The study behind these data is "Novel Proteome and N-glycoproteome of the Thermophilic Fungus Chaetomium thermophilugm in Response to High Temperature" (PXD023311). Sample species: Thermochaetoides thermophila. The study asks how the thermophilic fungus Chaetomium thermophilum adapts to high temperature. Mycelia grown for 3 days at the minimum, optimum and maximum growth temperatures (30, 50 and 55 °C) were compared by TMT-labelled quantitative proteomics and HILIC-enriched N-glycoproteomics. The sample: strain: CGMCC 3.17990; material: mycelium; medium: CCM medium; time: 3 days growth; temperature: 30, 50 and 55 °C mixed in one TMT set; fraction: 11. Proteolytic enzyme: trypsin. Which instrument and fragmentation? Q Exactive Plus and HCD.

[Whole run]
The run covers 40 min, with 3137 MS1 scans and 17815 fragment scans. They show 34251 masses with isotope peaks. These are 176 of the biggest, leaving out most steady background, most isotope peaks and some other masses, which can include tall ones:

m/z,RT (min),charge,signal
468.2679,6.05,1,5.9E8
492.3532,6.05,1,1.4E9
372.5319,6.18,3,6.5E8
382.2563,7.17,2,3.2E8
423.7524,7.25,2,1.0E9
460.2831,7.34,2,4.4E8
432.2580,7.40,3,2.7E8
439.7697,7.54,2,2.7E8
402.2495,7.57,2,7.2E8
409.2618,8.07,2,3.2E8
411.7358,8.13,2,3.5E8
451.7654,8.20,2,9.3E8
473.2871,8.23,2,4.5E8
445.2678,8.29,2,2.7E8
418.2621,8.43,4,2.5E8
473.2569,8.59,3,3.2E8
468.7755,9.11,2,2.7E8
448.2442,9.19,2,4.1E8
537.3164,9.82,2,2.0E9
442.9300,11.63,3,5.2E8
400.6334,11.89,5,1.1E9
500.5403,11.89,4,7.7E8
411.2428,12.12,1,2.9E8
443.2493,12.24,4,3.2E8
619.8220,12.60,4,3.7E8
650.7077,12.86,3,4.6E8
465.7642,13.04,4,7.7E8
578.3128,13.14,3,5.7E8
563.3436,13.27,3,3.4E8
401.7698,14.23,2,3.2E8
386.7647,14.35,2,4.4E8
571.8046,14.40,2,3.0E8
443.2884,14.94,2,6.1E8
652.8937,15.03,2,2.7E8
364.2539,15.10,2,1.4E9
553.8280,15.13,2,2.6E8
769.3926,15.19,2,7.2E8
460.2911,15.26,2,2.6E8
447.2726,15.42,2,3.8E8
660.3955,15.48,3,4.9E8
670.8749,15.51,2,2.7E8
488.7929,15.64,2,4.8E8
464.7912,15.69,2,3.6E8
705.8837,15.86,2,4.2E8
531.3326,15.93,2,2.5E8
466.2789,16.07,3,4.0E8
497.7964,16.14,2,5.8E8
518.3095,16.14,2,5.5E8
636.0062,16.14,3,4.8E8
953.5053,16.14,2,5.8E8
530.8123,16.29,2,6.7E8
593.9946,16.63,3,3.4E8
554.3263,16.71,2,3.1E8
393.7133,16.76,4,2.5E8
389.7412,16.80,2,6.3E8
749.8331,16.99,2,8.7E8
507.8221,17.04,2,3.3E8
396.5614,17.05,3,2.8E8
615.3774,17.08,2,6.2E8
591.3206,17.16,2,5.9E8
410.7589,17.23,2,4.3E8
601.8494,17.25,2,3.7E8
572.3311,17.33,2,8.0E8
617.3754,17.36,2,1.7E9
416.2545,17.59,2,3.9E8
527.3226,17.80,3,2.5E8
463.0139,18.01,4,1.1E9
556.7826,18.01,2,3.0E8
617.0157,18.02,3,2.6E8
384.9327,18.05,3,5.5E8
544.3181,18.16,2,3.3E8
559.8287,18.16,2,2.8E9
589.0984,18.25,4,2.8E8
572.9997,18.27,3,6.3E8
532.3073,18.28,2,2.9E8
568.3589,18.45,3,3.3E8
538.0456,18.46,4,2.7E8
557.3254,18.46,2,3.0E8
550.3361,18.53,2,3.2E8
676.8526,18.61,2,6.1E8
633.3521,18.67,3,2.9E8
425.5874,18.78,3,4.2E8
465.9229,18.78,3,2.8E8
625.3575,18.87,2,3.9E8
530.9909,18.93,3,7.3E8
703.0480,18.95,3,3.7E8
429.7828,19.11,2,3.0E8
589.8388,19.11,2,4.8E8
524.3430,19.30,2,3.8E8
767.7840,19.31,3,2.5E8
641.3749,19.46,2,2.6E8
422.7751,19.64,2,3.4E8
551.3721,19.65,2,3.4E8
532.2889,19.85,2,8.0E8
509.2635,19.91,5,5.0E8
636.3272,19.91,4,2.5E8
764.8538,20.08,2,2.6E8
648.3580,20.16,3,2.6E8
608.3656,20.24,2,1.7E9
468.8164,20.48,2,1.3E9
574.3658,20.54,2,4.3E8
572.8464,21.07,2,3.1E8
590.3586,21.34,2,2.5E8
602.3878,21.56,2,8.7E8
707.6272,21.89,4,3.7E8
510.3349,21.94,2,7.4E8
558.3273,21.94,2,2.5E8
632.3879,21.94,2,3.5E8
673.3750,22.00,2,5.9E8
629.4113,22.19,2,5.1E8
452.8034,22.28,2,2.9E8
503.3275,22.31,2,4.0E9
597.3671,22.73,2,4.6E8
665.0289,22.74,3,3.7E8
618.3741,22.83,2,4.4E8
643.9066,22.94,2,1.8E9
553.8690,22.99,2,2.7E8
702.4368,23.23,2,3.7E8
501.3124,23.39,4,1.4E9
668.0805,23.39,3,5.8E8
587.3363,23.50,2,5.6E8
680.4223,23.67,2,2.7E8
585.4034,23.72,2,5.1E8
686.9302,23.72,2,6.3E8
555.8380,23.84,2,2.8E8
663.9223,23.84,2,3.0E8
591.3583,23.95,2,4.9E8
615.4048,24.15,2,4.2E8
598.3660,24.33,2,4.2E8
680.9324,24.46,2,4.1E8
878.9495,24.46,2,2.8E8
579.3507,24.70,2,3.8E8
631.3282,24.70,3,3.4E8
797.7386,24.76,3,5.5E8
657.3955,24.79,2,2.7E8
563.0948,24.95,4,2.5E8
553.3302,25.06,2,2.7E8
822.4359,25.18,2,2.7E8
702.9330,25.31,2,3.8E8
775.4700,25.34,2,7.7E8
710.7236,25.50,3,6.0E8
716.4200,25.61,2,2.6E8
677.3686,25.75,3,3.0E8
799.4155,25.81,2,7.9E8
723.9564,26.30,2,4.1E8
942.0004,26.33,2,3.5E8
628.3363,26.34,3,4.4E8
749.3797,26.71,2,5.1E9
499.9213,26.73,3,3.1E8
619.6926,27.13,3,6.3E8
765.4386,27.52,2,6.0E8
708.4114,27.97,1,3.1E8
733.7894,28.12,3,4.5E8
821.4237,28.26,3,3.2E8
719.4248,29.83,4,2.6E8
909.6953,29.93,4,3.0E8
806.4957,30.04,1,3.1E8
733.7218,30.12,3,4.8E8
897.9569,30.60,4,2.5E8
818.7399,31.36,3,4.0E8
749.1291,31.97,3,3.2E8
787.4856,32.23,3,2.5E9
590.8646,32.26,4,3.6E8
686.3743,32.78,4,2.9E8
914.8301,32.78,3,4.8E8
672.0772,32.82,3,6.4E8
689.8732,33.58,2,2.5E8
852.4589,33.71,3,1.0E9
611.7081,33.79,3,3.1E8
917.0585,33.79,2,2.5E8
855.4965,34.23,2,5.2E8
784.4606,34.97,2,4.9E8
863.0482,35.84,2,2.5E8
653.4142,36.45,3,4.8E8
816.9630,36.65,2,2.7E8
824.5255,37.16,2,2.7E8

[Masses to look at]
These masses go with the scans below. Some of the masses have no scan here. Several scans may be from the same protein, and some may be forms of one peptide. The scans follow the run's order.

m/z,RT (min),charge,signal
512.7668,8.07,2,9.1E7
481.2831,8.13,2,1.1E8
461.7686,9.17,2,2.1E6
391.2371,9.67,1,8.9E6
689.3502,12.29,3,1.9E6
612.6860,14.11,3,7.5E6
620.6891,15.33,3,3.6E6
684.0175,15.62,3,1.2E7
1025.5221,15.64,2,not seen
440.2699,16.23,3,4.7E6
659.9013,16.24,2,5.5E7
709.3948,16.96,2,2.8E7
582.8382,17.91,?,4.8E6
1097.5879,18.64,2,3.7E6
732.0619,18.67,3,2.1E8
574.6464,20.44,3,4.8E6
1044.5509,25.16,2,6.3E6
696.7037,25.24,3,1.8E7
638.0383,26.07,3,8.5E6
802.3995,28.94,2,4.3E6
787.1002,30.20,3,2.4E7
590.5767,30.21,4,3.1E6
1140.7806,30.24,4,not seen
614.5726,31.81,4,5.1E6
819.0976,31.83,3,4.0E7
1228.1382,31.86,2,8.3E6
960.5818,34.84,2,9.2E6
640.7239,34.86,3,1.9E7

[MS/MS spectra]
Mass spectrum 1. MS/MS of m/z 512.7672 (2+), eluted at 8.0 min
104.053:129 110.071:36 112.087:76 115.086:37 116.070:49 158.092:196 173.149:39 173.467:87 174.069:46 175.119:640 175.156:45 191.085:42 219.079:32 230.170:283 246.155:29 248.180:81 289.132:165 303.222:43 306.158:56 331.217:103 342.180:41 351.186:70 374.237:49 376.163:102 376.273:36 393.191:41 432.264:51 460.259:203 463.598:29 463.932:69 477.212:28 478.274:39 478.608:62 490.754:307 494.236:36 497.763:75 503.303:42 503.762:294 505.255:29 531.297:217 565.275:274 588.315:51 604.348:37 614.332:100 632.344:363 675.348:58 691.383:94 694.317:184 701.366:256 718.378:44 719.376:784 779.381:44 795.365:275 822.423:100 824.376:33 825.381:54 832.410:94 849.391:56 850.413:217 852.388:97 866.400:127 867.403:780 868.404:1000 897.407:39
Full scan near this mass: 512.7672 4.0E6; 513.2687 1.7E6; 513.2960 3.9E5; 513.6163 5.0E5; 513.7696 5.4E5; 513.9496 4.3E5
Possible sequences: {"(tmt)-TEATSMR": 0.99}
Protein: Glyoxal oxidase-like protein (CTHT_0053960, G0SBL0, Chaetomium thermophilum)
Ion assignments: 104.05 immonium M, 112.09 immonium R-NH3, 158.09 y_1-NH3, 175.12 y_1, 191.09 int SM-CO, 219.08 int SM, 230.17 intact tag, 289.13 y_2-NH3, 303.22 a_1, 306.16 y_2, 331.22 b_1, 376.16 y_3-NH3, 393.19 y_3, 432.26 a_2, 460.26 b_2, 477.21 y_4-NH3, 494.24 y_4, 503.30 a_3, 503.76 parent-H2O(2+), 531.30 b_3, 565.28 y_5, 604.35 a_4, 614.33 b_4-H2O, 632.34 b_4, 691.38 a_5, 694.32 y_6, 701.37 b_5-H2O, 719.38 b_5, 822.42 a_6, 832.41 b_6-H2O, 850.41 b_6

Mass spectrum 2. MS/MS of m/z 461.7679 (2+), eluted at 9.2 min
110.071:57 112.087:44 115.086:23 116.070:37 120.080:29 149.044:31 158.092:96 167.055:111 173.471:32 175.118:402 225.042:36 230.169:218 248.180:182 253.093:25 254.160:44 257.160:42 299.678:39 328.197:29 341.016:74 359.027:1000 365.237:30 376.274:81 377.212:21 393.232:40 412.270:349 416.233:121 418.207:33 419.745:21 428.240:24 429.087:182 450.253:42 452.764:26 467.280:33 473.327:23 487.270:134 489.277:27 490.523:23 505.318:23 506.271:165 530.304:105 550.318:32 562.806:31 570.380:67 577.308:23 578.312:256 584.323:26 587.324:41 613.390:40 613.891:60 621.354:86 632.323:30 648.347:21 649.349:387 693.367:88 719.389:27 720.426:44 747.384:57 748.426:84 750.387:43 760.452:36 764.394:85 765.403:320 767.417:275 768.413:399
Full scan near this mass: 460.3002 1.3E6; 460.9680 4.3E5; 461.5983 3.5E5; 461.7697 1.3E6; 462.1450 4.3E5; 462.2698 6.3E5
Possible sequences: unknown

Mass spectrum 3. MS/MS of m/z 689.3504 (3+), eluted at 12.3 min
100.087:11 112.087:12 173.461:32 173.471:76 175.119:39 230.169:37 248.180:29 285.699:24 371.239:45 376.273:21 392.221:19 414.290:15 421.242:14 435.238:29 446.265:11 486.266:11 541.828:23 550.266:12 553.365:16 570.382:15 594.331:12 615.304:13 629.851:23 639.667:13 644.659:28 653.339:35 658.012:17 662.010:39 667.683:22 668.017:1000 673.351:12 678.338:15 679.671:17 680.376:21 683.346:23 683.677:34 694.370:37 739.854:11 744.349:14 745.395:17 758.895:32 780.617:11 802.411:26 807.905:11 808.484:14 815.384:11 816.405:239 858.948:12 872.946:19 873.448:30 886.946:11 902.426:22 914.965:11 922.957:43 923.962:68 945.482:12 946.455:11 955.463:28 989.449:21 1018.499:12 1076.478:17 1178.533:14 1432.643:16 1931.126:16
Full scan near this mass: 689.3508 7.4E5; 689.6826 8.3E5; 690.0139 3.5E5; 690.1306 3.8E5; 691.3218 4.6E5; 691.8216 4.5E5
Possible sequences: {"(tmt)-AIRPSATSSSAEEDLM(ox)R": 0.99}
Protein: Small ribosomal subunit protein uS11m (CTHT_0056440, G0SC97, Chaetomium thermophilum)
Ion assignments: 112.09 immonium R-NH3, 175.12 y_1, 230.17 intact tag, 285.70 b_3(2+), 371.24 y_3-CH4SO, 414.29 b_2, 435.24 y_3, 486.27 y_4-CH4SO, 550.27 y_4, 553.37 b_3-NH3, 594.33 b_10(2+), 615.30 y_5-CH4SO, 629.85 b_11(2+), 668.02 parent-CH4SO(3+), 683.35 parent-H2O(3+), 683.68 parent-NH3(3+), 694.37 b_12(2+), 744.35 y_6-CH4SO, 758.90 b_13(2+), 808.48 b_6-NH3, 815.38 y_7-CH4SO, 816.41 b_14(2+), 872.95 b_15(2+), 873.45 b_15(2+) M+1, 989.45 y_9-CH4SO, 1076.48 y_10-CH4SO, 1432.64 y_14-CH4SO

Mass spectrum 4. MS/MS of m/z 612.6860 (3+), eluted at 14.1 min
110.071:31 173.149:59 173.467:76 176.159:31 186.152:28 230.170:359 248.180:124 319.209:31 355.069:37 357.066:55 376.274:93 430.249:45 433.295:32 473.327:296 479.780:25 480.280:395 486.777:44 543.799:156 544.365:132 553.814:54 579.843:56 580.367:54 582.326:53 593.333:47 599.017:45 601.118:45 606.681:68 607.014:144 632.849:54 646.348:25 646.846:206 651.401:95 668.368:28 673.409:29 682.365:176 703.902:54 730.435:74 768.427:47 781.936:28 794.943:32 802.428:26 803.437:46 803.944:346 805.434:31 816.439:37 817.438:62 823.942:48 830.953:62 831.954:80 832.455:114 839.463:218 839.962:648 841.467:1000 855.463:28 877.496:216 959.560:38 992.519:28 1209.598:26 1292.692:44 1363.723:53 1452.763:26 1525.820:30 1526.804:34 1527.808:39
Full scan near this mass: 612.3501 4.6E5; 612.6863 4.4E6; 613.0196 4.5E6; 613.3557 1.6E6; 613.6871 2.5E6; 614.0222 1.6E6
Possible sequences: {"(tmt)-AEK(tmt)D(cam)FGEAPK(tmt)": 0.70}
Protein: 40S ribosomal protein S20-like protein (CTHT_0020000, G0S379, Chaetomium thermophilum), if the peptide is right
Ion assignments: 230.17 intact tag, 376.27 y_1, 430.25 b_2, 473.33 y_2, 480.28 b_4(2+), 544.37 y_3, 553.81 b_5(2+), 582.33 b_6(2+), 606.68 parent-H2O(3+), 607.01 parent-NH3(3+), 646.85 b_7(2+), 673.41 y_4, 682.37 b_8(2+), 703.90 y_8(2+), 730.44 y_5, 768.43 y_9(2+), 877.50 y_6, 959.56 b_4, 1292.69 b_7, 1363.72 b_8

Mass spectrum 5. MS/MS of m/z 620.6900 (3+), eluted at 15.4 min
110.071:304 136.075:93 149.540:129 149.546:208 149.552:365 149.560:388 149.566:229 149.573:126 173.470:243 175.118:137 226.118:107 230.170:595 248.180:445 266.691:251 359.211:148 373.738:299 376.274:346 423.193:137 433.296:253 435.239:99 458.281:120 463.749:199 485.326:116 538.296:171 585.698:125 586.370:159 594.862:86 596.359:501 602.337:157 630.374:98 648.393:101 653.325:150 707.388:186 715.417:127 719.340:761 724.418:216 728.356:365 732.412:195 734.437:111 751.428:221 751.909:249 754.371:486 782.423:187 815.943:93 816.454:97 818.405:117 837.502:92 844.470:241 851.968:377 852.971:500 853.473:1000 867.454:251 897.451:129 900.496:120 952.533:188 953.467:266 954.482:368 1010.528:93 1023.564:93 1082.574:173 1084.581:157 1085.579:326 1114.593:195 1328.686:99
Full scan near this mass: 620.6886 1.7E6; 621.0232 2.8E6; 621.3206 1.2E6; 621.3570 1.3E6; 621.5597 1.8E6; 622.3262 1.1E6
Possible sequences: {"(tmt)-EAATIGQVDVDRK(tmt)": 0.99}
Protein: AB hydrolase-1 domain-containing protein (CTHT_0007740, G0RYS6, Chaetomium thermophilum)
Ion assignments: 230.17 intact tag, 266.69 y_2(2+), 359.21 b_1, 373.74 y_4(2+), 376.27 y_1, 602.34 b_4, 630.37 y_3-NH3, 715.42 b_5, 751.43 y_12(2+), 844.47 y_5-NH3, 900.50 b_7, 1114.59 b_9, 1328.69 b_11

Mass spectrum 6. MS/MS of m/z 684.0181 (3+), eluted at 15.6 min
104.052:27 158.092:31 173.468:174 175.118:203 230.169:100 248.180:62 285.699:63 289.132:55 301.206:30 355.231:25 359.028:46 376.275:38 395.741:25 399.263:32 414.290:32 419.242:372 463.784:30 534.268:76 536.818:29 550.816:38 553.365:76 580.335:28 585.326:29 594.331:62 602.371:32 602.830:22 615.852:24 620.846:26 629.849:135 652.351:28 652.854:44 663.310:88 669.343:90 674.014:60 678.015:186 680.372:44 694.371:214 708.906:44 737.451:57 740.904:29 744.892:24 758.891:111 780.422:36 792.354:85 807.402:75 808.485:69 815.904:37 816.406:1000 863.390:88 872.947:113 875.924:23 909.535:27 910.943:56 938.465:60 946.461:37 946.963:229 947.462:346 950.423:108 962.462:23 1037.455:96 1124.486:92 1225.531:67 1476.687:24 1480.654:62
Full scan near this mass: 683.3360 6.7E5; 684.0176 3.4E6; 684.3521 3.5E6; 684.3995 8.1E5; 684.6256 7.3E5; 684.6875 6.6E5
Against scan 3, the neutral mass is about 16.00 Da lighter. Recurring here: that scan's b_3(2+), b_10(2+), b_11(2+), b_12(2+), b_13(2+), b_14(2+), b_15(2+) and y_1. Shifted by that mass: that scan's y_3 to 419.24, y_4 to 534.27.
Possible sequences: {"(tmt)-AIRPSATSSSAEEDLMR": 0.99}
Protein: Small ribosomal subunit protein uS11m (CTHT_0056440, G0SC97, Chaetomium thermophilum)
Ion assignments: 104.05 immonium M, 158.09 y_1-NH3, 175.12 y_1, 230.17 intact tag, 285.70 b_3(2+), 289.13 y_2-NH3, 301.21 b_1, 414.29 b_2, 419.24 y_3, 463.78 b_7(2+), 534.27 y_4, 550.82 b_9(2+), 553.37 b_3-NH3, 585.33 b_10-H2O(2+), 594.33 b_10(2+), 620.85 b_11-H2O(2+), 629.85 b_11(2+), 663.31 y_5, 678.02 parent-H2O(3+), 694.37 b_12(2+), 737.45 b_5-NH3, 758.89 b_13(2+), 792.35 y_6, 807.40 b_14-H2O(2+), 808.49 b_6-NH3, 816.41 b_14(2+), 863.39 y_7, 872.95 b_15(2+), 909.54 b_7-NH3, 938.47 b_16(2+), 950.42 y_8, 1037.46 y_9, 1124.49 y_10, 1225.53 y_11, 1480.65 y_14

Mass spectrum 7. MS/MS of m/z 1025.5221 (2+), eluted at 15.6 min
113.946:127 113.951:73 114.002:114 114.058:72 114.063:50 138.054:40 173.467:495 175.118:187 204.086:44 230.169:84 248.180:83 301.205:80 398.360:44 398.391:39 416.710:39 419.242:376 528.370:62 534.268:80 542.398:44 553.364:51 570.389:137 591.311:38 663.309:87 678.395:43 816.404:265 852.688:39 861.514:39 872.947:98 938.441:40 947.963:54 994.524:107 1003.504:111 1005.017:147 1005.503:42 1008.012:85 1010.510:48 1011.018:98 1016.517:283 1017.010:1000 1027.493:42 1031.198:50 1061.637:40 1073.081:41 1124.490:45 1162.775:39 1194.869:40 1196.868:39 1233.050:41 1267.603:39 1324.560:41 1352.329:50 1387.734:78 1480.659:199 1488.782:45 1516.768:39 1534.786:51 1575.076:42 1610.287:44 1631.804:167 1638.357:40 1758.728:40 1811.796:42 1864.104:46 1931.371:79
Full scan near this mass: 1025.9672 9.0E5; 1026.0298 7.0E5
Same neutral mass as scan 6, at another charge and at about the same time. The peaks in common include that scan's b_14(2+), b_15(2+), y_1, y_3, y_4, y_5, y_10 and y_14.
Possible sequences: {"(tmt)-AIRPSATSSSAEEDLMR": 0.99}
Protein: Small ribosomal subunit protein uS11m (CTHT_0056440, G0SC97, Chaetomium thermophilum)
Ion assignments: 175.12 y_1, 230.17 intact tag, 301.21 b_1, 419.24 y_3, 534.27 y_4, 542.40 a_3, 553.36 b_3-NH3, 570.39 b_3, 663.31 y_5, 816.40 b_14(2+), 872.95 b_15(2+), 1016.52 parent-H2O(2+), 1017.01 parent-NH3(2+), 1124.49 y_10, 1387.73 b_12, 1480.66 y_14, 1488.78 a_13, 1516.77 b_13, 1631.80 b_14

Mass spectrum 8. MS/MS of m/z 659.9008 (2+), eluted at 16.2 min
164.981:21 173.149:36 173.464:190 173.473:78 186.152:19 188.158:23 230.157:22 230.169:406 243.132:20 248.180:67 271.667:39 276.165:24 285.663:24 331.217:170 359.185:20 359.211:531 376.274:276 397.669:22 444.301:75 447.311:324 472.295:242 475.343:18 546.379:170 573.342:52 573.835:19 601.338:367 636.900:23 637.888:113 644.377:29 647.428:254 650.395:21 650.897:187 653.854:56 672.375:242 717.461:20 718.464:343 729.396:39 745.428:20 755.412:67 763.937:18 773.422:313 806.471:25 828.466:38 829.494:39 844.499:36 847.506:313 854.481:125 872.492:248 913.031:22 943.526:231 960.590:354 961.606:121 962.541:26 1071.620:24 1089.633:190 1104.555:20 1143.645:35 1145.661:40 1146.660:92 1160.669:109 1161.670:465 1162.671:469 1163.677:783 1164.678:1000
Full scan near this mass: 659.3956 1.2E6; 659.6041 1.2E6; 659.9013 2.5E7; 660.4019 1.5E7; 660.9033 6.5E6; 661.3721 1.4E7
Possible sequences: {"(tmt)-EIEATVAK(tmt)": 0.99}
Protein: Probable endonuclease LCL3 (CTHT_0013430, G0S1F7, Chaetomium thermophilum)
Ion assignments: 230.17 intact tag, 243.13 int IE, 331.22 a_1, 359.21 b_1, 376.27 y_1, 444.30 a_2, 447.31 y_2, 472.30 b_2, 546.38 y_3, 573.34 a_3, 601.34 b_3, 644.38 a_4, 647.43 y_4, 650.90 parent-H2O(2+), 672.38 b_4, 718.46 y_5, 745.43 a_5, 755.41 b_5-H2O, 773.42 b_5, 829.49 y_6-H2O, 844.50 a_6, 847.51 y_6, 854.48 b_6-H2O, 872.49 b_6, 943.53 b_7, 960.59 y_7

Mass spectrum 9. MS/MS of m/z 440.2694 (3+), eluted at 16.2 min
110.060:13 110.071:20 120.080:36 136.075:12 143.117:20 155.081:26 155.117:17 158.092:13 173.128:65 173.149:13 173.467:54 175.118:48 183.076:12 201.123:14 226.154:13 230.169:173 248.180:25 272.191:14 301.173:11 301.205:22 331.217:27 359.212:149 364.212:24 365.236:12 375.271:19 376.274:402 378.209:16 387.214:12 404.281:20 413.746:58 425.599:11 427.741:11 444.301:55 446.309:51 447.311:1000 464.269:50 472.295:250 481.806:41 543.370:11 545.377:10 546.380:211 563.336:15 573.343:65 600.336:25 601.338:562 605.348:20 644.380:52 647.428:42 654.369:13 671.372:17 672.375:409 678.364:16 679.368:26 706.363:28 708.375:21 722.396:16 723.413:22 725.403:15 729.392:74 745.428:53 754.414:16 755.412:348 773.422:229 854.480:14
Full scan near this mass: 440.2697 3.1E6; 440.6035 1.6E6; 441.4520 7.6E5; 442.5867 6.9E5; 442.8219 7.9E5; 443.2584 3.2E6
The same neutral mass as scan 8, in a different charge state and at about the same time. The peaks in common include that scan's b_2, b_3, b_4, b_5, y_1, y_2, y_3 and y_4.
Possible sequences: {"(tmt)-EIEATVAK(tmt)": 0.99}
Protein: Probable endonuclease LCL3 (CTHT_0013430, G0S1F7, Chaetomium thermophilum)
Ion assignments: 173.13 int TV-CO, 201.12 int TV, 230.17 intact tag, 331.22 a_1, 359.21 b_1, 376.27 y_1, 444.30 a_2, 447.31 y_2, 472.30 b_2, 546.38 y_3, 573.34 a_3, 601.34 b_3, 644.38 a_4, 647.43 y_4, 654.37 b_4-H2O, 672.38 b_4, 745.43 a_5, 755.41 b_5-H2O, 773.42 b_5, 854.48 b_6-H2O

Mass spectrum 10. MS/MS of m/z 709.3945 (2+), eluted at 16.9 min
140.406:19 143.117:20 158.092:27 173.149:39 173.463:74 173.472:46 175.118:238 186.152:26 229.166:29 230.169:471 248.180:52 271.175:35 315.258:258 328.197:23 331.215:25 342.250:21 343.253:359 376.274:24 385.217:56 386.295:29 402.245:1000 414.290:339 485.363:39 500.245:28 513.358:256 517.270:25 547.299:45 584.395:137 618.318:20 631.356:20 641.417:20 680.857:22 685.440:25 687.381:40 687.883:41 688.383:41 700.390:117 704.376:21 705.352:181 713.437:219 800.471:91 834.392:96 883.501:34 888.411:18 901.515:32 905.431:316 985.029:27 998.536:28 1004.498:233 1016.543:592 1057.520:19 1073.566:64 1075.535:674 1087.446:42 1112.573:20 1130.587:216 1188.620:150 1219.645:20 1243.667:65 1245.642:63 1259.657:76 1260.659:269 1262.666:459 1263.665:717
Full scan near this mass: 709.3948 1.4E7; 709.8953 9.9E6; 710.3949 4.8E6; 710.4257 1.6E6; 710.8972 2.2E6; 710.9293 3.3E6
Possible sequences: {"(tmt)-IAVAESTDGGIR": 0.99}
Protein: AB hydrolase-1 domain-containing protein (CTHT_0007740, G0RYS6, Chaetomium thermophilum)
Ion assignments: 158.09 y_1-NH3, 175.12 y_1, 230.17 intact tag, 271.18 y_2-NH3, 315.26 a_1, 328.20 y_3-NH3, 343.25 b_1, 385.22 y_4-NH3, 386.30 a_2, 402.25 y_4, 414.29 b_2, 485.36 a_3, 500.25 y_5-NH3, 513.36 b_3, 517.27 y_5, 584.40 b_4, 618.32 y_6, 685.44 a_5, 700.39 parent-H2O(2+), 705.35 y_7, 713.44 b_5, 800.47 b_6, 834.39 y_8, 883.50 b_7-H2O, 888.41 y_9-NH3, 901.52 b_7, 905.43 y_9, 998.54 b_8-H2O, 1004.50 y_10, 1016.54 b_8, 1057.52 y_11-H2O, 1073.57 b_9, 1075.54 y_11, 1112.57 b_10-H2O, 1130.59 b_10, 1243.67 b_11

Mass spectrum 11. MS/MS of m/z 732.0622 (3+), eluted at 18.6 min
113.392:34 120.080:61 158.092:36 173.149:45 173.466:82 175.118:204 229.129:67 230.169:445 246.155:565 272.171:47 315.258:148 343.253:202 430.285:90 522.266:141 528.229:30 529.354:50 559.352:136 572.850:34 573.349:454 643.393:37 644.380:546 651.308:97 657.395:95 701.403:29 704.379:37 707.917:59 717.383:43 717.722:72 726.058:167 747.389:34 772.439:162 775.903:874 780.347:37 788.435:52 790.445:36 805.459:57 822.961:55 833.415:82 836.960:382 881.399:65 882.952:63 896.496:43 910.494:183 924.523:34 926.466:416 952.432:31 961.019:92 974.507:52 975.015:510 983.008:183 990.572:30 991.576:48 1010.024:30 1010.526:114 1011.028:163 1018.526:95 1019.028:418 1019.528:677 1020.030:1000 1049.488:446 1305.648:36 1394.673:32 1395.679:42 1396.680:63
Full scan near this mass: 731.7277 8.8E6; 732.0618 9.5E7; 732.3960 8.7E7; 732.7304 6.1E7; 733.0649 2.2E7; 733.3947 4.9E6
Possible sequences: {"(tmt)-ISVDGSK(tmt)PATEEFEAR": 0.99}
Protein: Probable endonuclease LCL3 (CTHT_0013430, G0S1F7, Chaetomium thermophilum)
Ion assignments: 120.08 immonium F, 158.09 y_1-NH3, 175.12 y_1, 229.13 y_2-NH3, 230.17 intact tag, 246.16 y_2, 315.26 a_1, 343.25 b_1, 430.29 b_2, 522.27 y_4, 528.23 int PATEE, 529.35 b_3, 573.35 b_7(2+), 644.38 b_4, 651.31 y_5, 657.40 b_9(2+), 701.40 b_5, 707.92 b_10(2+), 726.06 parent-H2O(3+), 747.39 y_11(2+), 772.44 b_11(2+), 775.90 y_12(2+), 780.35 y_6, 788.44 b_6, 833.42 y_13(2+), 836.96 b_12(2+), 881.40 y_7, 882.95 y_14(2+), 910.49 b_13(2+), 926.47 y_15(2+), 952.43 y_8, 975.02 b_14(2+), 1010.53 b_15(2+), 1011.03 b_15(2+) M+1, 1049.49 y_9

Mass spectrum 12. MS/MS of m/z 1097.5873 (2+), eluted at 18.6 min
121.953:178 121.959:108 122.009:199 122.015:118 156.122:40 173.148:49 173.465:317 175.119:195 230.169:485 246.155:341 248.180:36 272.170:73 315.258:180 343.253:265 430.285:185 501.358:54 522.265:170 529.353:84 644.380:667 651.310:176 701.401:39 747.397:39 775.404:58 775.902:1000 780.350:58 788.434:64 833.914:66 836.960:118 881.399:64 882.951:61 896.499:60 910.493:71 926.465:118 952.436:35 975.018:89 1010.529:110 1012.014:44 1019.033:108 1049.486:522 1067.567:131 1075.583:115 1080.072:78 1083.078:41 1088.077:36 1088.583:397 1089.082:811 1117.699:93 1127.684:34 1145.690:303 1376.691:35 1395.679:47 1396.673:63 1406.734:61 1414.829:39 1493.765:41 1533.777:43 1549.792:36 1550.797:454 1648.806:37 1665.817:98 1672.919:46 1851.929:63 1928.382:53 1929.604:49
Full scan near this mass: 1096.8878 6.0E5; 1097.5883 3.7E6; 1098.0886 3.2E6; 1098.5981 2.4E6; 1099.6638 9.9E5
Same neutral mass as scan 11, in a different charge state and at about the same time. Shared peaks include scan 11's y_6, y_7, y_8, y_9, y_11(2+), y_12(2+), y_14(2+) and y_15(2+).
Possible sequences: {"(tmt)-ISVDGSK(tmt)PATEEFEAR": 0.99}
Protein: Probable endonuclease LCL3 (CTHT_0013430, G0S1F7, Chaetomium thermophilum)
Ion assignments: 175.12 y_1, 230.17 intact tag, 246.16 y_2, 315.26 a_1, 343.25 b_1, 430.29 b_2, 501.36 a_3, 522.27 y_4, 529.35 b_3, 644.38 b_4, 651.31 y_5, 701.40 b_5, 747.40 y_11(2+), 775.90 y_12(2+), 780.35 y_6, 788.43 b_6, 836.96 b_12(2+), 881.40 y_7, 882.95 y_14(2+), 910.49 b_13(2+), 926.47 y_15(2+), 952.44 y_8, 975.02 b_14(2+), 1010.53 b_15(2+), 1049.49 y_9, 1088.58 parent-H2O(2+), 1089.08 parent-NH3(2+), 1117.70 a_7, 1127.68 b_7-H2O, 1145.69 b_7, 1406.73 y_10, 1414.83 b_10, 1493.77 y_11, 1533.78 y_12-NH3, 1550.80 y_12, 1648.81 y_13-NH3, 1665.82 y_13, 1672.92 b_12, 1851.93 y_15

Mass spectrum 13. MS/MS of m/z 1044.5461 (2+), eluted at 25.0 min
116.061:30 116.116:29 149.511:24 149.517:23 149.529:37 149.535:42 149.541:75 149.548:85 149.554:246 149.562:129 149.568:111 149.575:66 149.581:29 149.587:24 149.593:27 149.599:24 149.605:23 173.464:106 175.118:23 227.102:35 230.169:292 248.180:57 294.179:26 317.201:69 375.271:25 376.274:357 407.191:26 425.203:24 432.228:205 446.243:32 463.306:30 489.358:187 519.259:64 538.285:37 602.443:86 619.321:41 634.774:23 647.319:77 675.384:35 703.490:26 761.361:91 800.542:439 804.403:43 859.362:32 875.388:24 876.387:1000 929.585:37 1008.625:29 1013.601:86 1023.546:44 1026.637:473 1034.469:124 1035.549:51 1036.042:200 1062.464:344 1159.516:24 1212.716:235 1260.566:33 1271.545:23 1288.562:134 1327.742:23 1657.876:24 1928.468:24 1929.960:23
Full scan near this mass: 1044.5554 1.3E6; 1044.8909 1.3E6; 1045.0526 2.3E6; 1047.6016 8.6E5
Possible sequences: {"(tmt)-SDSQNDWPEPTIIK(tmt)": 0.90}
Protein: Survival factor 1 (CTHT_0031420, G0S4L4, Chaetomium thermophilum)
Ion assignments: 227.10 int PE, 230.17 intact tag, 317.20 b_1, 376.27 y_1, 425.20 int PEPT, 432.23 b_2, 489.36 y_2, 519.26 b_3, 538.29 int PEPTI, 602.44 y_3, 619.32 a_4, 647.32 b_4, 703.49 y_4, 761.36 b_5, 800.54 y_5, 859.36 b_6-NH3, 876.39 b_6, 929.59 y_6, 1008.63 y_7-H2O, 1026.64 y_7, 1034.47 a_7, 1035.55 parent-H2O(2+), 1036.04 parent-NH3(2+), 1062.46 b_7, 1159.52 b_8, 1212.72 y_8, 1260.57 a_9, 1271.55 b_9-NH3, 1288.56 b_9, 1327.74 y_9

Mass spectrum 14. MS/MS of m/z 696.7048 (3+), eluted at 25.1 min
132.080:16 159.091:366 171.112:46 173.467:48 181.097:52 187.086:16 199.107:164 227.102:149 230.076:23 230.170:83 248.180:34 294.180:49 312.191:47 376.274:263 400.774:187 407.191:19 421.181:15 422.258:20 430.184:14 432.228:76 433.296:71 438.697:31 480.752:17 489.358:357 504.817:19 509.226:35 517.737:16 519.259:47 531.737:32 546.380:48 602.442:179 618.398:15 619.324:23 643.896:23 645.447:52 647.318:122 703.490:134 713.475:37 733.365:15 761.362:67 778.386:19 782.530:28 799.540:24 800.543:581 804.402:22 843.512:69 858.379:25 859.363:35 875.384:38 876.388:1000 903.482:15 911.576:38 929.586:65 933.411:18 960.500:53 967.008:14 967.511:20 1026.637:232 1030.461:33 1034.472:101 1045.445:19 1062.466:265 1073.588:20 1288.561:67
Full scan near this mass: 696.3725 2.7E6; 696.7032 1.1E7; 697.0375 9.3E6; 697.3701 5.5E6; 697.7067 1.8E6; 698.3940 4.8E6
Same neutral mass as scan 13, in a different charge state and at about the same time. Recurring here: that scan's b_9, y_1, y_2, y_3, y_4, y_5, y_6 and y_7.
Possible sequences: {"(tmt)-SDSQNDWPEPTIIK(tmt)": 0.99}
Protein: Survival factor 1 (CTHT_0031420, G0S4L4, Chaetomium thermophilum)
Ion assignments: 159.09 immonium W, 171.11 int PT-CO, 181.10 int PT-H2O, 199.11 int PT, 227.10 int PE, 230.08 int ND, 230.17 intact tag, 294.18 int PTI-H2O, 312.19 int PTI, 376.27 y_1, 400.77 y_5(2+), 432.23 b_2, 489.36 y_2, 504.82 y_7-H2O(2+), 519.26 b_3, 602.44 y_3, 619.32 a_4, 647.32 b_4, 703.49 y_4, 733.37 a_5, 761.36 b_5, 782.53 y_5-H2O, 800.54 y_5, 858.38 b_6-H2O, 859.36 b_6-NH3, 876.39 b_6, 911.58 y_6-H2O, 929.59 y_6, 1026.64 y_7, 1034.47 a_7, 1045.45 b_7-NH3, 1062.47 b_7, 1288.56 b_9

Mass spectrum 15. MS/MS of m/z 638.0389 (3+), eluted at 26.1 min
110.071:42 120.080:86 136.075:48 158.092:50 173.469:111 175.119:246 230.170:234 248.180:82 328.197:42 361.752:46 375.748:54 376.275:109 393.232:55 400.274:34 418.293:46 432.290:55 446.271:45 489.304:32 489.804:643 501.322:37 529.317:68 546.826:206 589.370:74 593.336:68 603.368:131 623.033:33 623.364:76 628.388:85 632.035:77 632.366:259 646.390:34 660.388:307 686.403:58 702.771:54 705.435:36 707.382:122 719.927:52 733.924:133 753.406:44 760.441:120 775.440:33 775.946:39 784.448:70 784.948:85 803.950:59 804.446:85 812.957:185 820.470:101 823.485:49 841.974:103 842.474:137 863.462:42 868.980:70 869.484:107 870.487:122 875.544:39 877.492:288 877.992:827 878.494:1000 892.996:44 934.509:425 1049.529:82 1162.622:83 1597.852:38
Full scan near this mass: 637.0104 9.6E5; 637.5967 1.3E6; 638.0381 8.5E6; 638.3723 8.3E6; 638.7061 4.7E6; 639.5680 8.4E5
Possible sequences: {"(tmt)-YK(tmt)LDNLNFTGLR": 0.99}
Protein: Sulfite reductase [NADPH] subunit beta (CTHT_0039450, G0S4A2, Chaetomium thermophilum)
Ion assignments: 120.08 immonium F, 136.08 immonium Y, 158.09 y_1-NH3, 175.12 y_1, 230.17 intact tag, 328.20 y_3-NH3, 375.75 b_2(2+), 393.23 b_1, 432.29 b_3(2+), 446.27 y_4, 489.80 b_4(2+), 546.83 b_5(2+), 593.34 y_5, 603.37 b_6(2+), 632.04 parent-H2O(3+), 632.37 parent-NH3(3+), 660.39 b_7(2+), 707.38 y_6, 733.92 b_8(2+), 760.44 y_11(2+), 775.44 b_9-H2O(2+), 775.95 b_9-H2O(2+) M+1, 784.45 b_9(2+), 784.95 b_9(2+) M+1, 803.95 b_10-H2O(2+), 804.45 b_10-NH3(2+), 812.96 b_10(2+), 820.47 y_7, 934.51 y_8, 1049.53 y_9, 1162.62 y_10

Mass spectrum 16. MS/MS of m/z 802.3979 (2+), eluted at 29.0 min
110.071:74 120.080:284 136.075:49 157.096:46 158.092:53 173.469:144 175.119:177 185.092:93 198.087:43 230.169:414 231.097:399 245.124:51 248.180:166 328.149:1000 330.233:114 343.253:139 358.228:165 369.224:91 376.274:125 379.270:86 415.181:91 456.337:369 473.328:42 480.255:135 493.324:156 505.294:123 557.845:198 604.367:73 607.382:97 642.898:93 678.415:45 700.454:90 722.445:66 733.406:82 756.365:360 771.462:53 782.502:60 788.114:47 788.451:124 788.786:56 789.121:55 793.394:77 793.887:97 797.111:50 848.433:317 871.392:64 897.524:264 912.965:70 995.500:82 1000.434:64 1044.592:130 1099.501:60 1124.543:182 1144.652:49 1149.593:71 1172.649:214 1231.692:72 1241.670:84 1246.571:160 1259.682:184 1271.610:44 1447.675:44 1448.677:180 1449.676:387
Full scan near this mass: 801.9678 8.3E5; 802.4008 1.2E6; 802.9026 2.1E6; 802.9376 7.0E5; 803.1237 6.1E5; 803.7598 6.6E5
Possible sequences: {"(tmt)-QFVEDFEFASR": 0.99}
Protein: Putative cytochrome P450 protein (CTHT_0012430, G0S158, Chaetomium thermophilum)
Ion assignments: 120.08 immonium F, 158.09 y_1-NH3, 175.12 y_1, 230.17 intact tag, 245.12 y_2-NH3, 330.23 a_1, 358.23 b_1, 480.26 y_4, 505.29 b_2, 604.37 b_3, 733.41 b_4, 756.37 y_6, 793.39 parent-H2O(2+), 793.89 parent-NH3(2+), 848.43 b_5, 871.39 y_7, 995.50 b_6, 1000.43 y_8, 1099.50 y_9, 1124.54 b_7, 1246.57 y_10, 1271.61 b_8

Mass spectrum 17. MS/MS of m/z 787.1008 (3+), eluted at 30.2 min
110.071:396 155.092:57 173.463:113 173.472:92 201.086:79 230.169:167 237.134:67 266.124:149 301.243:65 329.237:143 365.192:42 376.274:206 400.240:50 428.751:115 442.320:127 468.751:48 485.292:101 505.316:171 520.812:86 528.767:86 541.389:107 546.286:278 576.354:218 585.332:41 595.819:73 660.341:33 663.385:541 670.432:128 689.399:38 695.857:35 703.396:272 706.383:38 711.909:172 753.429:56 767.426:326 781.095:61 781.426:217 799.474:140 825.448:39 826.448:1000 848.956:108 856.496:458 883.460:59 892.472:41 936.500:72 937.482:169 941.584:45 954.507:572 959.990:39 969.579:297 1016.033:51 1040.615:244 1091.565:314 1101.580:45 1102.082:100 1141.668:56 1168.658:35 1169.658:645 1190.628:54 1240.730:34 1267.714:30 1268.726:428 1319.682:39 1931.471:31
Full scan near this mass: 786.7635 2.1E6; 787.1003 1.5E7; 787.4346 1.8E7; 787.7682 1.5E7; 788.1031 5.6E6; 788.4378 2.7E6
Possible sequences: {"(tmt)-VLVEEGLAEVHQYSAEK(tmt)": 0.99}
Protein: Probable endonuclease LCL3 (CTHT_0013430, G0S1F7, Chaetomium thermophilum)
Ion assignments: 110.07 immonium H, 201.09 int AE, 230.17 intact tag, 237.13 int VH, 266.12 int HQ, 301.24 a_1, 329.24 b_1, 365.19 int VHQ, 376.27 y_1, 442.32 b_2, 468.75 y_6-H2O(2+), 505.32 y_2, 541.39 b_3, 546.29 y_7(2+), 576.35 y_3, 595.82 y_8(2+), 660.34 y_9(2+), 663.39 y_4, 670.43 b_4, 695.86 y_10(2+), 703.40 b_11(2+), 767.43 b_12(2+), 781.10 parent-H2O(3+), 781.43 parent-NH3(3+), 799.47 b_5, 826.45 y_5, 848.96 b_13(2+), 856.50 b_6, 883.46 b_14-H2O(2+), 892.47 b_14(2+), 936.50 y_6-H2O, 937.48 y_6-NH3, 941.58 a_7, 954.51 y_6, 969.58 b_7, 1016.03 y_16(2+), 1040.62 b_8, 1091.57 y_7, 1141.67 a_9, 1169.66 b_9, 1190.63 y_8, 1240.73 a_10, 1268.73 b_10, 1319.68 y_9

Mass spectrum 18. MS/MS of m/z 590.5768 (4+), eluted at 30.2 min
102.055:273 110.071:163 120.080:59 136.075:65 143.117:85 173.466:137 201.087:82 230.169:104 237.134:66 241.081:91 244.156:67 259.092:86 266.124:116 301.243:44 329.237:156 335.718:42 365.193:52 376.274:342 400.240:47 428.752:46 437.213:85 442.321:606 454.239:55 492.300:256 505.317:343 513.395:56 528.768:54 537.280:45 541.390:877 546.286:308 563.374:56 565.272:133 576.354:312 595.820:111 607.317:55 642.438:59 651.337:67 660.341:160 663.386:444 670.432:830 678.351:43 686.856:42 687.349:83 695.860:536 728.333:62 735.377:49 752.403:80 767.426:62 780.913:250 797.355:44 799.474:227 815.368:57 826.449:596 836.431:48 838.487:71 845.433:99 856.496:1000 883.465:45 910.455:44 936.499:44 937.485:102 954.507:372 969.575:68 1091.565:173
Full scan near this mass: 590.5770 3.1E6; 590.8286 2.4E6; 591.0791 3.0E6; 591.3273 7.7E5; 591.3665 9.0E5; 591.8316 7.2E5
The same neutral mass as scan 17, at another charge and at about the same time. The peaks in common include scan 17's y_4, y_5, y_6, y_7, y_7(2+), y_8(2+), y_9(2+) and y_10(2+).
Possible sequences: {"(tmt)-VLVEEGLAEVHQYSAEK(tmt)": 0.99}
Protein: Probable endonuclease LCL3 (CTHT_0013430, G0S1F7, Chaetomium thermophilum)
Ion assignments: 102.06 immonium E, 110.07 immonium H, 136.08 immonium Y, 201.09 int AE, 230.17 intact tag, 237.13 int VH, 241.08 int EE-H2O, 244.16 y_2-H2O(2+), 259.09 int EE, 266.12 int HQ, 301.24 a_1, 329.24 b_1, 365.19 int VHQ, 376.27 y_1, 437.21 int AEVH, 442.32 b_2, 505.32 y_2, 513.40 a_3, 537.28 y_7-H2O(2+), 541.39 b_3, 546.29 y_7(2+), 576.35 y_3, 595.82 y_8(2+), 642.44 a_4, 651.34 y_9-H2O(2+), 660.34 y_9(2+), 663.39 y_4, 670.43 b_4, 686.86 y_10-H2O(2+), 687.35 y_10-NH3(2+), 695.86 y_10(2+), 752.40 y_11(2+), 767.43 b_12(2+), 780.91 y_12(2+), 799.47 b_5, 826.45 y_5, 836.43 y_13-H2O(2+), 838.49 b_6-H2O, 845.43 y_13(2+), 856.50 b_6, 883.47 b_14-H2O(2+), 936.50 y_6-H2O, 937.49 y_6-NH3, 954.51 y_6, 969.58 b_7, 1091.57 y_7

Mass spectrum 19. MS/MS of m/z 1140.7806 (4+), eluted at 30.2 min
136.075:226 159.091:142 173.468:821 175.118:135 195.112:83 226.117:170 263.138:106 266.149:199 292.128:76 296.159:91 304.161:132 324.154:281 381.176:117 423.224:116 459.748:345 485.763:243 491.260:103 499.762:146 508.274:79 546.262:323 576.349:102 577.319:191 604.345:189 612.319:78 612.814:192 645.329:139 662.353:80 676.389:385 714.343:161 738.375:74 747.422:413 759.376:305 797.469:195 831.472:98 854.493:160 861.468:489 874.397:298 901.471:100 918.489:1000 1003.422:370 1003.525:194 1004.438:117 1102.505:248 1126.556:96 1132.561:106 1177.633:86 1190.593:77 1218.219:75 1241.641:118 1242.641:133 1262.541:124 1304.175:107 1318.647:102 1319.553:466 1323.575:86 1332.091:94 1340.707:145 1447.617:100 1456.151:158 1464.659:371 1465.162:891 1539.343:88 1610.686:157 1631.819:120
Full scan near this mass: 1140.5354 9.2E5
Possible sequences: {"(tmt)-M(ox)SIVANGPPEVYQPPAPQIGGLGDWEYQGC(cam)VEDNVNQER with an M+1 precursor": 0.70, "(tmt)-M(ox)SIVANGPPEVYQPPAPQ(deam)IGGLGDWEYQGC(cam)VEDNVNQER": 0.10, "(tmt)-M(ox)SIVANGPPEVYQ(deam)PPAPQIGGLGDWEYQGC(cam)VEDNVNQER": 0.10}
Protein: Glyoxal oxidase-like protein (CTHT_0053960, G0SBL0, Chaetomium thermophilum)
Ion assignments for the leading candidate: 136.08 immonium Y, 159.09 immonium W, 175.12 y_1, 195.11 int PP, 226.12 int QP, 263.14 int VY, 266.15 int PPA, 292.13 int YQ, 304.16 y_2, 324.15 int PPE, 381.18 int GPPE, 423.22 int PPEV, 491.26 int PPAPQ, 546.26 y_4, 577.32 b_3, 604.35 int PPAPQI, 645.33 y_5, 676.39 b_4, 714.34 int PPEVYQ, 747.42 b_5, 759.38 y_6, 797.47 b_6-CH4SO, 854.49 b_7-CH4SO, 861.47 b_6, 874.40 y_7, 901.47 b_7-NH3, 918.49 b_7, 1102.51 y_9, 1177.63 b_10-CH4SO, 1241.64 b_10, 1242.64 b_10 M+1, 1262.54 y_10, 1319.55 y_11, 1323.58 y_23-NH3(2+), 1332.09 y_23(2+), 1340.71 b_11, 1447.62 y_12, 1456.15 y_26-NH3(2+), 1464.66 y_26(2+), 1465.16 y_26(2+) M+1, 1610.69 y_13, 1631.82 b_13

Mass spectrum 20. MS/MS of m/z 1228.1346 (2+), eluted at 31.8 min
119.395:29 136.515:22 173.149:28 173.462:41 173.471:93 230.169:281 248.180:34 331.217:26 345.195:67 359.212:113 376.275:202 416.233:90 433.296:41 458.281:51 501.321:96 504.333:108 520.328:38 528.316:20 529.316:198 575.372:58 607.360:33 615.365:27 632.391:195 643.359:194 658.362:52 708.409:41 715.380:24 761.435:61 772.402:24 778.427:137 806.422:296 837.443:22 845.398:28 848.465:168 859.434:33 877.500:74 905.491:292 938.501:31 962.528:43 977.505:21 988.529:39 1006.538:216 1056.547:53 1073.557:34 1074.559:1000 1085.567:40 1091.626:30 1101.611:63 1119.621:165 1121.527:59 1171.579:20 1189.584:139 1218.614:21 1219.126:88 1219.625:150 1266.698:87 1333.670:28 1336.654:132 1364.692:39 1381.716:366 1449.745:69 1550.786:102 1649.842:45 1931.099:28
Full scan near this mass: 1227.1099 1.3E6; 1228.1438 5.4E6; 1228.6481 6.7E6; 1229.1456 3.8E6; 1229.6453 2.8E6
Possible sequences: {"(tmt)-EGINYVTLFDPESEGAQK(tmt)": 0.99}
Protein: Probable endonuclease LCL3 (CTHT_0013430, G0S1F7, Chaetomium thermophilum)
Ion assignments: 230.17 intact tag, 331.22 a_1, 359.21 b_1, 376.28 y_1, 416.23 b_2, 501.32 a_3, 504.33 y_2, 529.32 b_3, 575.37 y_3, 615.37 y_4-NH3, 632.39 y_4, 643.36 b_4, 761.44 y_5, 778.43 a_5, 806.42 b_5, 848.47 y_6, 877.50 a_6, 905.49 b_6, 977.51 y_7, 988.53 b_7-H2O, 1006.54 b_7, 1056.55 y_8-H2O, 1074.56 y_8, 1091.63 a_8, 1101.61 b_8-H2O, 1119.62 b_8, 1171.58 y_9-H2O, 1189.58 y_9, 1219.13 parent-H2O(2+), 1219.63 parent-NH3(2+), 1266.70 b_9, 1336.65 y_10, 1364.69 b_10-NH3, 1381.72 b_10, 1449.75 y_11, 1550.79 y_12, 1649.84 y_13
Likely co-fragmented peptide: (tmt)-DIAEGGSFDTFFTETSSGK(tmt) (2+, m/z 1227.60): 433.30 y_2, 458.28 b_2, 520.33 y_3, 607.36 y_4, 658.36 b_4, 708.41 y_5, 715.38 b_5, 772.40 b_6, 837.44 y_6, 859.43 b_7, 938.50 y_7, 1085.57 y_8, 1121.53 b_9

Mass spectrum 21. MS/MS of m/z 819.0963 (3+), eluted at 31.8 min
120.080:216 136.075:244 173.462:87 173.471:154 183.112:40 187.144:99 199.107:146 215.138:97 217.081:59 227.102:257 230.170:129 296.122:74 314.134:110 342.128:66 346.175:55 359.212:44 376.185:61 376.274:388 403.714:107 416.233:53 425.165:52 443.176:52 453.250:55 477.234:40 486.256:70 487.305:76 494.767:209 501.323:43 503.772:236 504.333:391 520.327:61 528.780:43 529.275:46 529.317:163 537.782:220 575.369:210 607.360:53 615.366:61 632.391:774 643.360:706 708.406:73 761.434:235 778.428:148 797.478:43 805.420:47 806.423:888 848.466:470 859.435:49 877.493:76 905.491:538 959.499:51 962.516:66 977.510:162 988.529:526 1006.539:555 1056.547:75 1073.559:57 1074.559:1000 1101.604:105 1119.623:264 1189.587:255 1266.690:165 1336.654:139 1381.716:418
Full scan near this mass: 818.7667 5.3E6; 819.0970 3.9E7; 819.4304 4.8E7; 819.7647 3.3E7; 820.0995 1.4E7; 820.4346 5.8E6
The same neutral mass as scan 20, in a different charge state and at about the same time. The peaks in common include that scan's y_3, y_4, y_5, y_6, y_7, y_8, y_9 and y_10.
Possible sequences: {"(tmt)-EGINYVTLFDPESEGAQK(tmt)": 0.99}
Protein: Probable endonuclease LCL3 (CTHT_0013430, G0S1F7, Chaetomium thermophilum)
Ion assignments: 120.08 immonium F, 136.08 immonium Y, 187.14 int TL-CO, 199.11 int PE-CO, 215.14 int TL, 217.08 int ES, 227.10 int PE, 230.17 intact tag, 296.12 int PES-H2O, 314.13 int PES, 342.13 int DPE, 359.21 b_1, 376.19 int LFD, 376.27 y_1, 416.23 b_2, 443.18 int PESE, 477.23 int TLFD, 487.31 y_2-NH3, 501.32 a_3, 504.33 y_2, 528.78 y_8-H2O(2+), 529.28 y_8-NH3(2+), 529.32 b_3, 537.78 y_8(2+), 575.37 y_3, 615.37 y_4-NH3, 632.39 y_4, 643.36 b_4, 761.43 y_5, 778.43 a_5, 806.42 b_5, 848.47 y_6, 877.49 a_6, 905.49 b_6, 959.50 y_7-H2O, 977.51 y_7, 988.53 b_7-H2O, 1006.54 b_7, 1056.55 y_8-H2O, 1074.56 y_8, 1101.60 b_8-H2O, 1119.62 b_8, 1189.59 y_9, 1266.69 b_9, 1336.65 y_10, 1381.72 b_10
Likely co-fragmented peptide: (tmt)-DIAEGGSFDTFFTETSSGK(tmt) (3+, m/z 818.74): 520.33 y_3, 607.36 y_4, 708.41 y_5, 859.44 b_7

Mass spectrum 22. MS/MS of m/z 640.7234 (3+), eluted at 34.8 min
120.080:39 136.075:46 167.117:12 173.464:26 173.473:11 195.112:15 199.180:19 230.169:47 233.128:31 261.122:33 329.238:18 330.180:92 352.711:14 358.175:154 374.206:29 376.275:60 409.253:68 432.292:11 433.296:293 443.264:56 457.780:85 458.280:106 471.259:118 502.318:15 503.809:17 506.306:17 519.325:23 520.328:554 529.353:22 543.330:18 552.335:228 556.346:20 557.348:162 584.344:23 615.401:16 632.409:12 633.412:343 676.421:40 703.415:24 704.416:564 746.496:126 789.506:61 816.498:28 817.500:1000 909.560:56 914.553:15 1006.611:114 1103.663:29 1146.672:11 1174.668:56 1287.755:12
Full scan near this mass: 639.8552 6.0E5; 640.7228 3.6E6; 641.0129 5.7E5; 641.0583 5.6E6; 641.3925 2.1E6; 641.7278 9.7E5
Possible sequences: {"(tmt)-VEVFLPPYLLSGK(tmt)": 0.99}
Protein: Glyoxal oxidase-like protein (CTHT_0053960, G0SBL0, Chaetomium thermophilum)
Ion assignments: 120.08 immonium F, 136.08 immonium Y, 167.12 int PP-CO, 195.11 int PP, 230.17 intact tag, 233.13 int PY-CO, 261.12 int PY, 329.24 b_1, 358.18 int PPY, 374.21 int PYL, 376.28 y_1, 433.30 y_2, 458.28 b_2, 471.26 int LPPY, 502.32 y_3-H2O, 503.81 y_7(2+), 520.33 y_3, 529.35 a_3, 543.33 y_8-H2O(2+), 552.34 y_8(2+), 557.35 b_3, 584.34 int PPYLL, 615.40 y_4-H2O, 633.41 y_4, 676.42 a_4, 704.42 b_4, 746.50 y_5, 789.51 a_5, 817.50 b_5, 909.56 y_6, 914.55 b_6, 1006.61 y_7, 1103.66 y_8, 1146.67 a_8, 1174.67 b_8, 1287.76 b_9

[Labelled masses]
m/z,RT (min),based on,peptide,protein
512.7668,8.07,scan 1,(tmt)-TEATSMR,Glyoxal oxidase-like protein (G0SBL0)
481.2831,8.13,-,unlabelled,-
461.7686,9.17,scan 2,unlabelled,-
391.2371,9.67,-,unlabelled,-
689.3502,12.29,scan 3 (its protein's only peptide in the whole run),(tmt)-AIRPSATSSSAEEDLM(ox)R,Small ribosomal subunit protein uS11m (G0SC97) (rests on one peptide)
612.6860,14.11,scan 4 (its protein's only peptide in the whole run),(tmt)-AEK(tmt)D(cam)FGEAPK(tmt) (uncertain),"40S ribosomal protein S20-like protein (G0S379), if the peptide is right (rests on one peptide)"
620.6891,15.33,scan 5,(tmt)-EAATIGQVDVDRK(tmt),AB hydrolase-1 domain-containing protein (G0RYS6)
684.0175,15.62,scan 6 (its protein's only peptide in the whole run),(tmt)-AIRPSATSSSAEEDLMR,Small ribosomal subunit protein uS11m (G0SC97) (rests on one peptide)
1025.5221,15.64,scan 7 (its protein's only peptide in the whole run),(tmt)-AIRPSATSSSAEEDLMR,Small ribosomal subunit protein uS11m (G0SC97) (rests on one peptide)
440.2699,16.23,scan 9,(tmt)-EIEATVAK(tmt),Probable endonuclease LCL3 (G0S1F7)
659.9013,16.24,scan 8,(tmt)-EIEATVAK(tmt),Probable endonuclease LCL3 (G0S1F7)
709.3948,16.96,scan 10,(tmt)-IAVAESTDGGIR,AB hydrolase-1 domain-containing protein (G0RYS6)
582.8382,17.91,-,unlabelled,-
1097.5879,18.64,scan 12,(tmt)-ISVDGSK(tmt)PATEEFEAR,Probable endonuclease LCL3 (G0S1F7)
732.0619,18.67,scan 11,(tmt)-ISVDGSK(tmt)PATEEFEAR,Probable endonuclease LCL3 (G0S1F7)
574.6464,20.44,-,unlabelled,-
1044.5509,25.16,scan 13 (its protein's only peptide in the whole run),(tmt)-SDSQNDWPEPTIIK(tmt),Survival factor 1 (G0S4L4) (rests on one peptide)
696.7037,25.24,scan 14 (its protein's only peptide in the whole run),(tmt)-SDSQNDWPEPTIIK(tmt),Survival factor 1 (G0S4L4) (rests on one peptide)
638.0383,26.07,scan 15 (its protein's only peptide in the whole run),(tmt)-YK(tmt)LDNLNFTGLR,Sulfite reductase [NADPH] subunit beta (G0S4A2) (rests on one peptide)
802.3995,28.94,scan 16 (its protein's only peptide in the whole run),(tmt)-QFVEDFEFASR,Putative cytochrome P450 protein (G0S158) (rests on one peptide)
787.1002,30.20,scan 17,(tmt)-VLVEEGLAEVHQYSAEK(tmt),Probable endonuclease LCL3 (G0S1F7)
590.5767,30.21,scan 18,(tmt)-VLVEEGLAEVHQYSAEK(tmt),Probable endonuclease LCL3 (G0S1F7)
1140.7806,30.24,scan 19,(tmt)-M(ox)SIVANGPPEVYQPPAPQIGGLGDWEYQGC(cam)VEDNVNQER with an M+1 precursor (uncertain),Glyoxal oxidase-like protein (G0SBL0)
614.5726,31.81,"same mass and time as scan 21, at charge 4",(tmt)-EGINYVTLFDPESEGAQK(tmt),Probable endonuclease LCL3 (G0S1F7)
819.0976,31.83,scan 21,(tmt)-EGINYVTLFDPESEGAQK(tmt),Probable endonuclease LCL3 (G0S1F7)
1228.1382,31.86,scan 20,(tmt)-EGINYVTLFDPESEGAQK(tmt),Probable endonuclease LCL3 (G0S1F7)
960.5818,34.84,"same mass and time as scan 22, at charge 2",(tmt)-VEVFLPPYLLSGK(tmt),Glyoxal oxidase-like protein (G0SBL0)
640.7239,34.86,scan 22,(tmt)-VEVFLPPYLLSGK(tmt),Glyoxal oxidase-like protein (G0SBL0)

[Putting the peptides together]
- Scans 1, 19 and 22: 3 peptides of Glyoxal oxidase-like protein (CTHT_0053960, G0SBL0, Chaetomium thermophilum). These scans cover residues 273-279, 473-511 and 980-992 of its 1111 residues.
- Scans 5 and 10: 2 peptides of AB hydrolase-1 domain-containing protein (CTHT_0007740, G0RYS6, Chaetomium thermophilum). These scans cover residues 87-99 and 413-424 of its 542 residues.
- Scans 8, 9, 11, 12, 17, 18, 20 and 21: 4 peptides of Probable endonuclease LCL3 (CTHT_0013430, G0S1F7, Chaetomium thermophilum). These scans cover residues 317-324, 380-395, 575-591 and 808-825 of its 885 residues.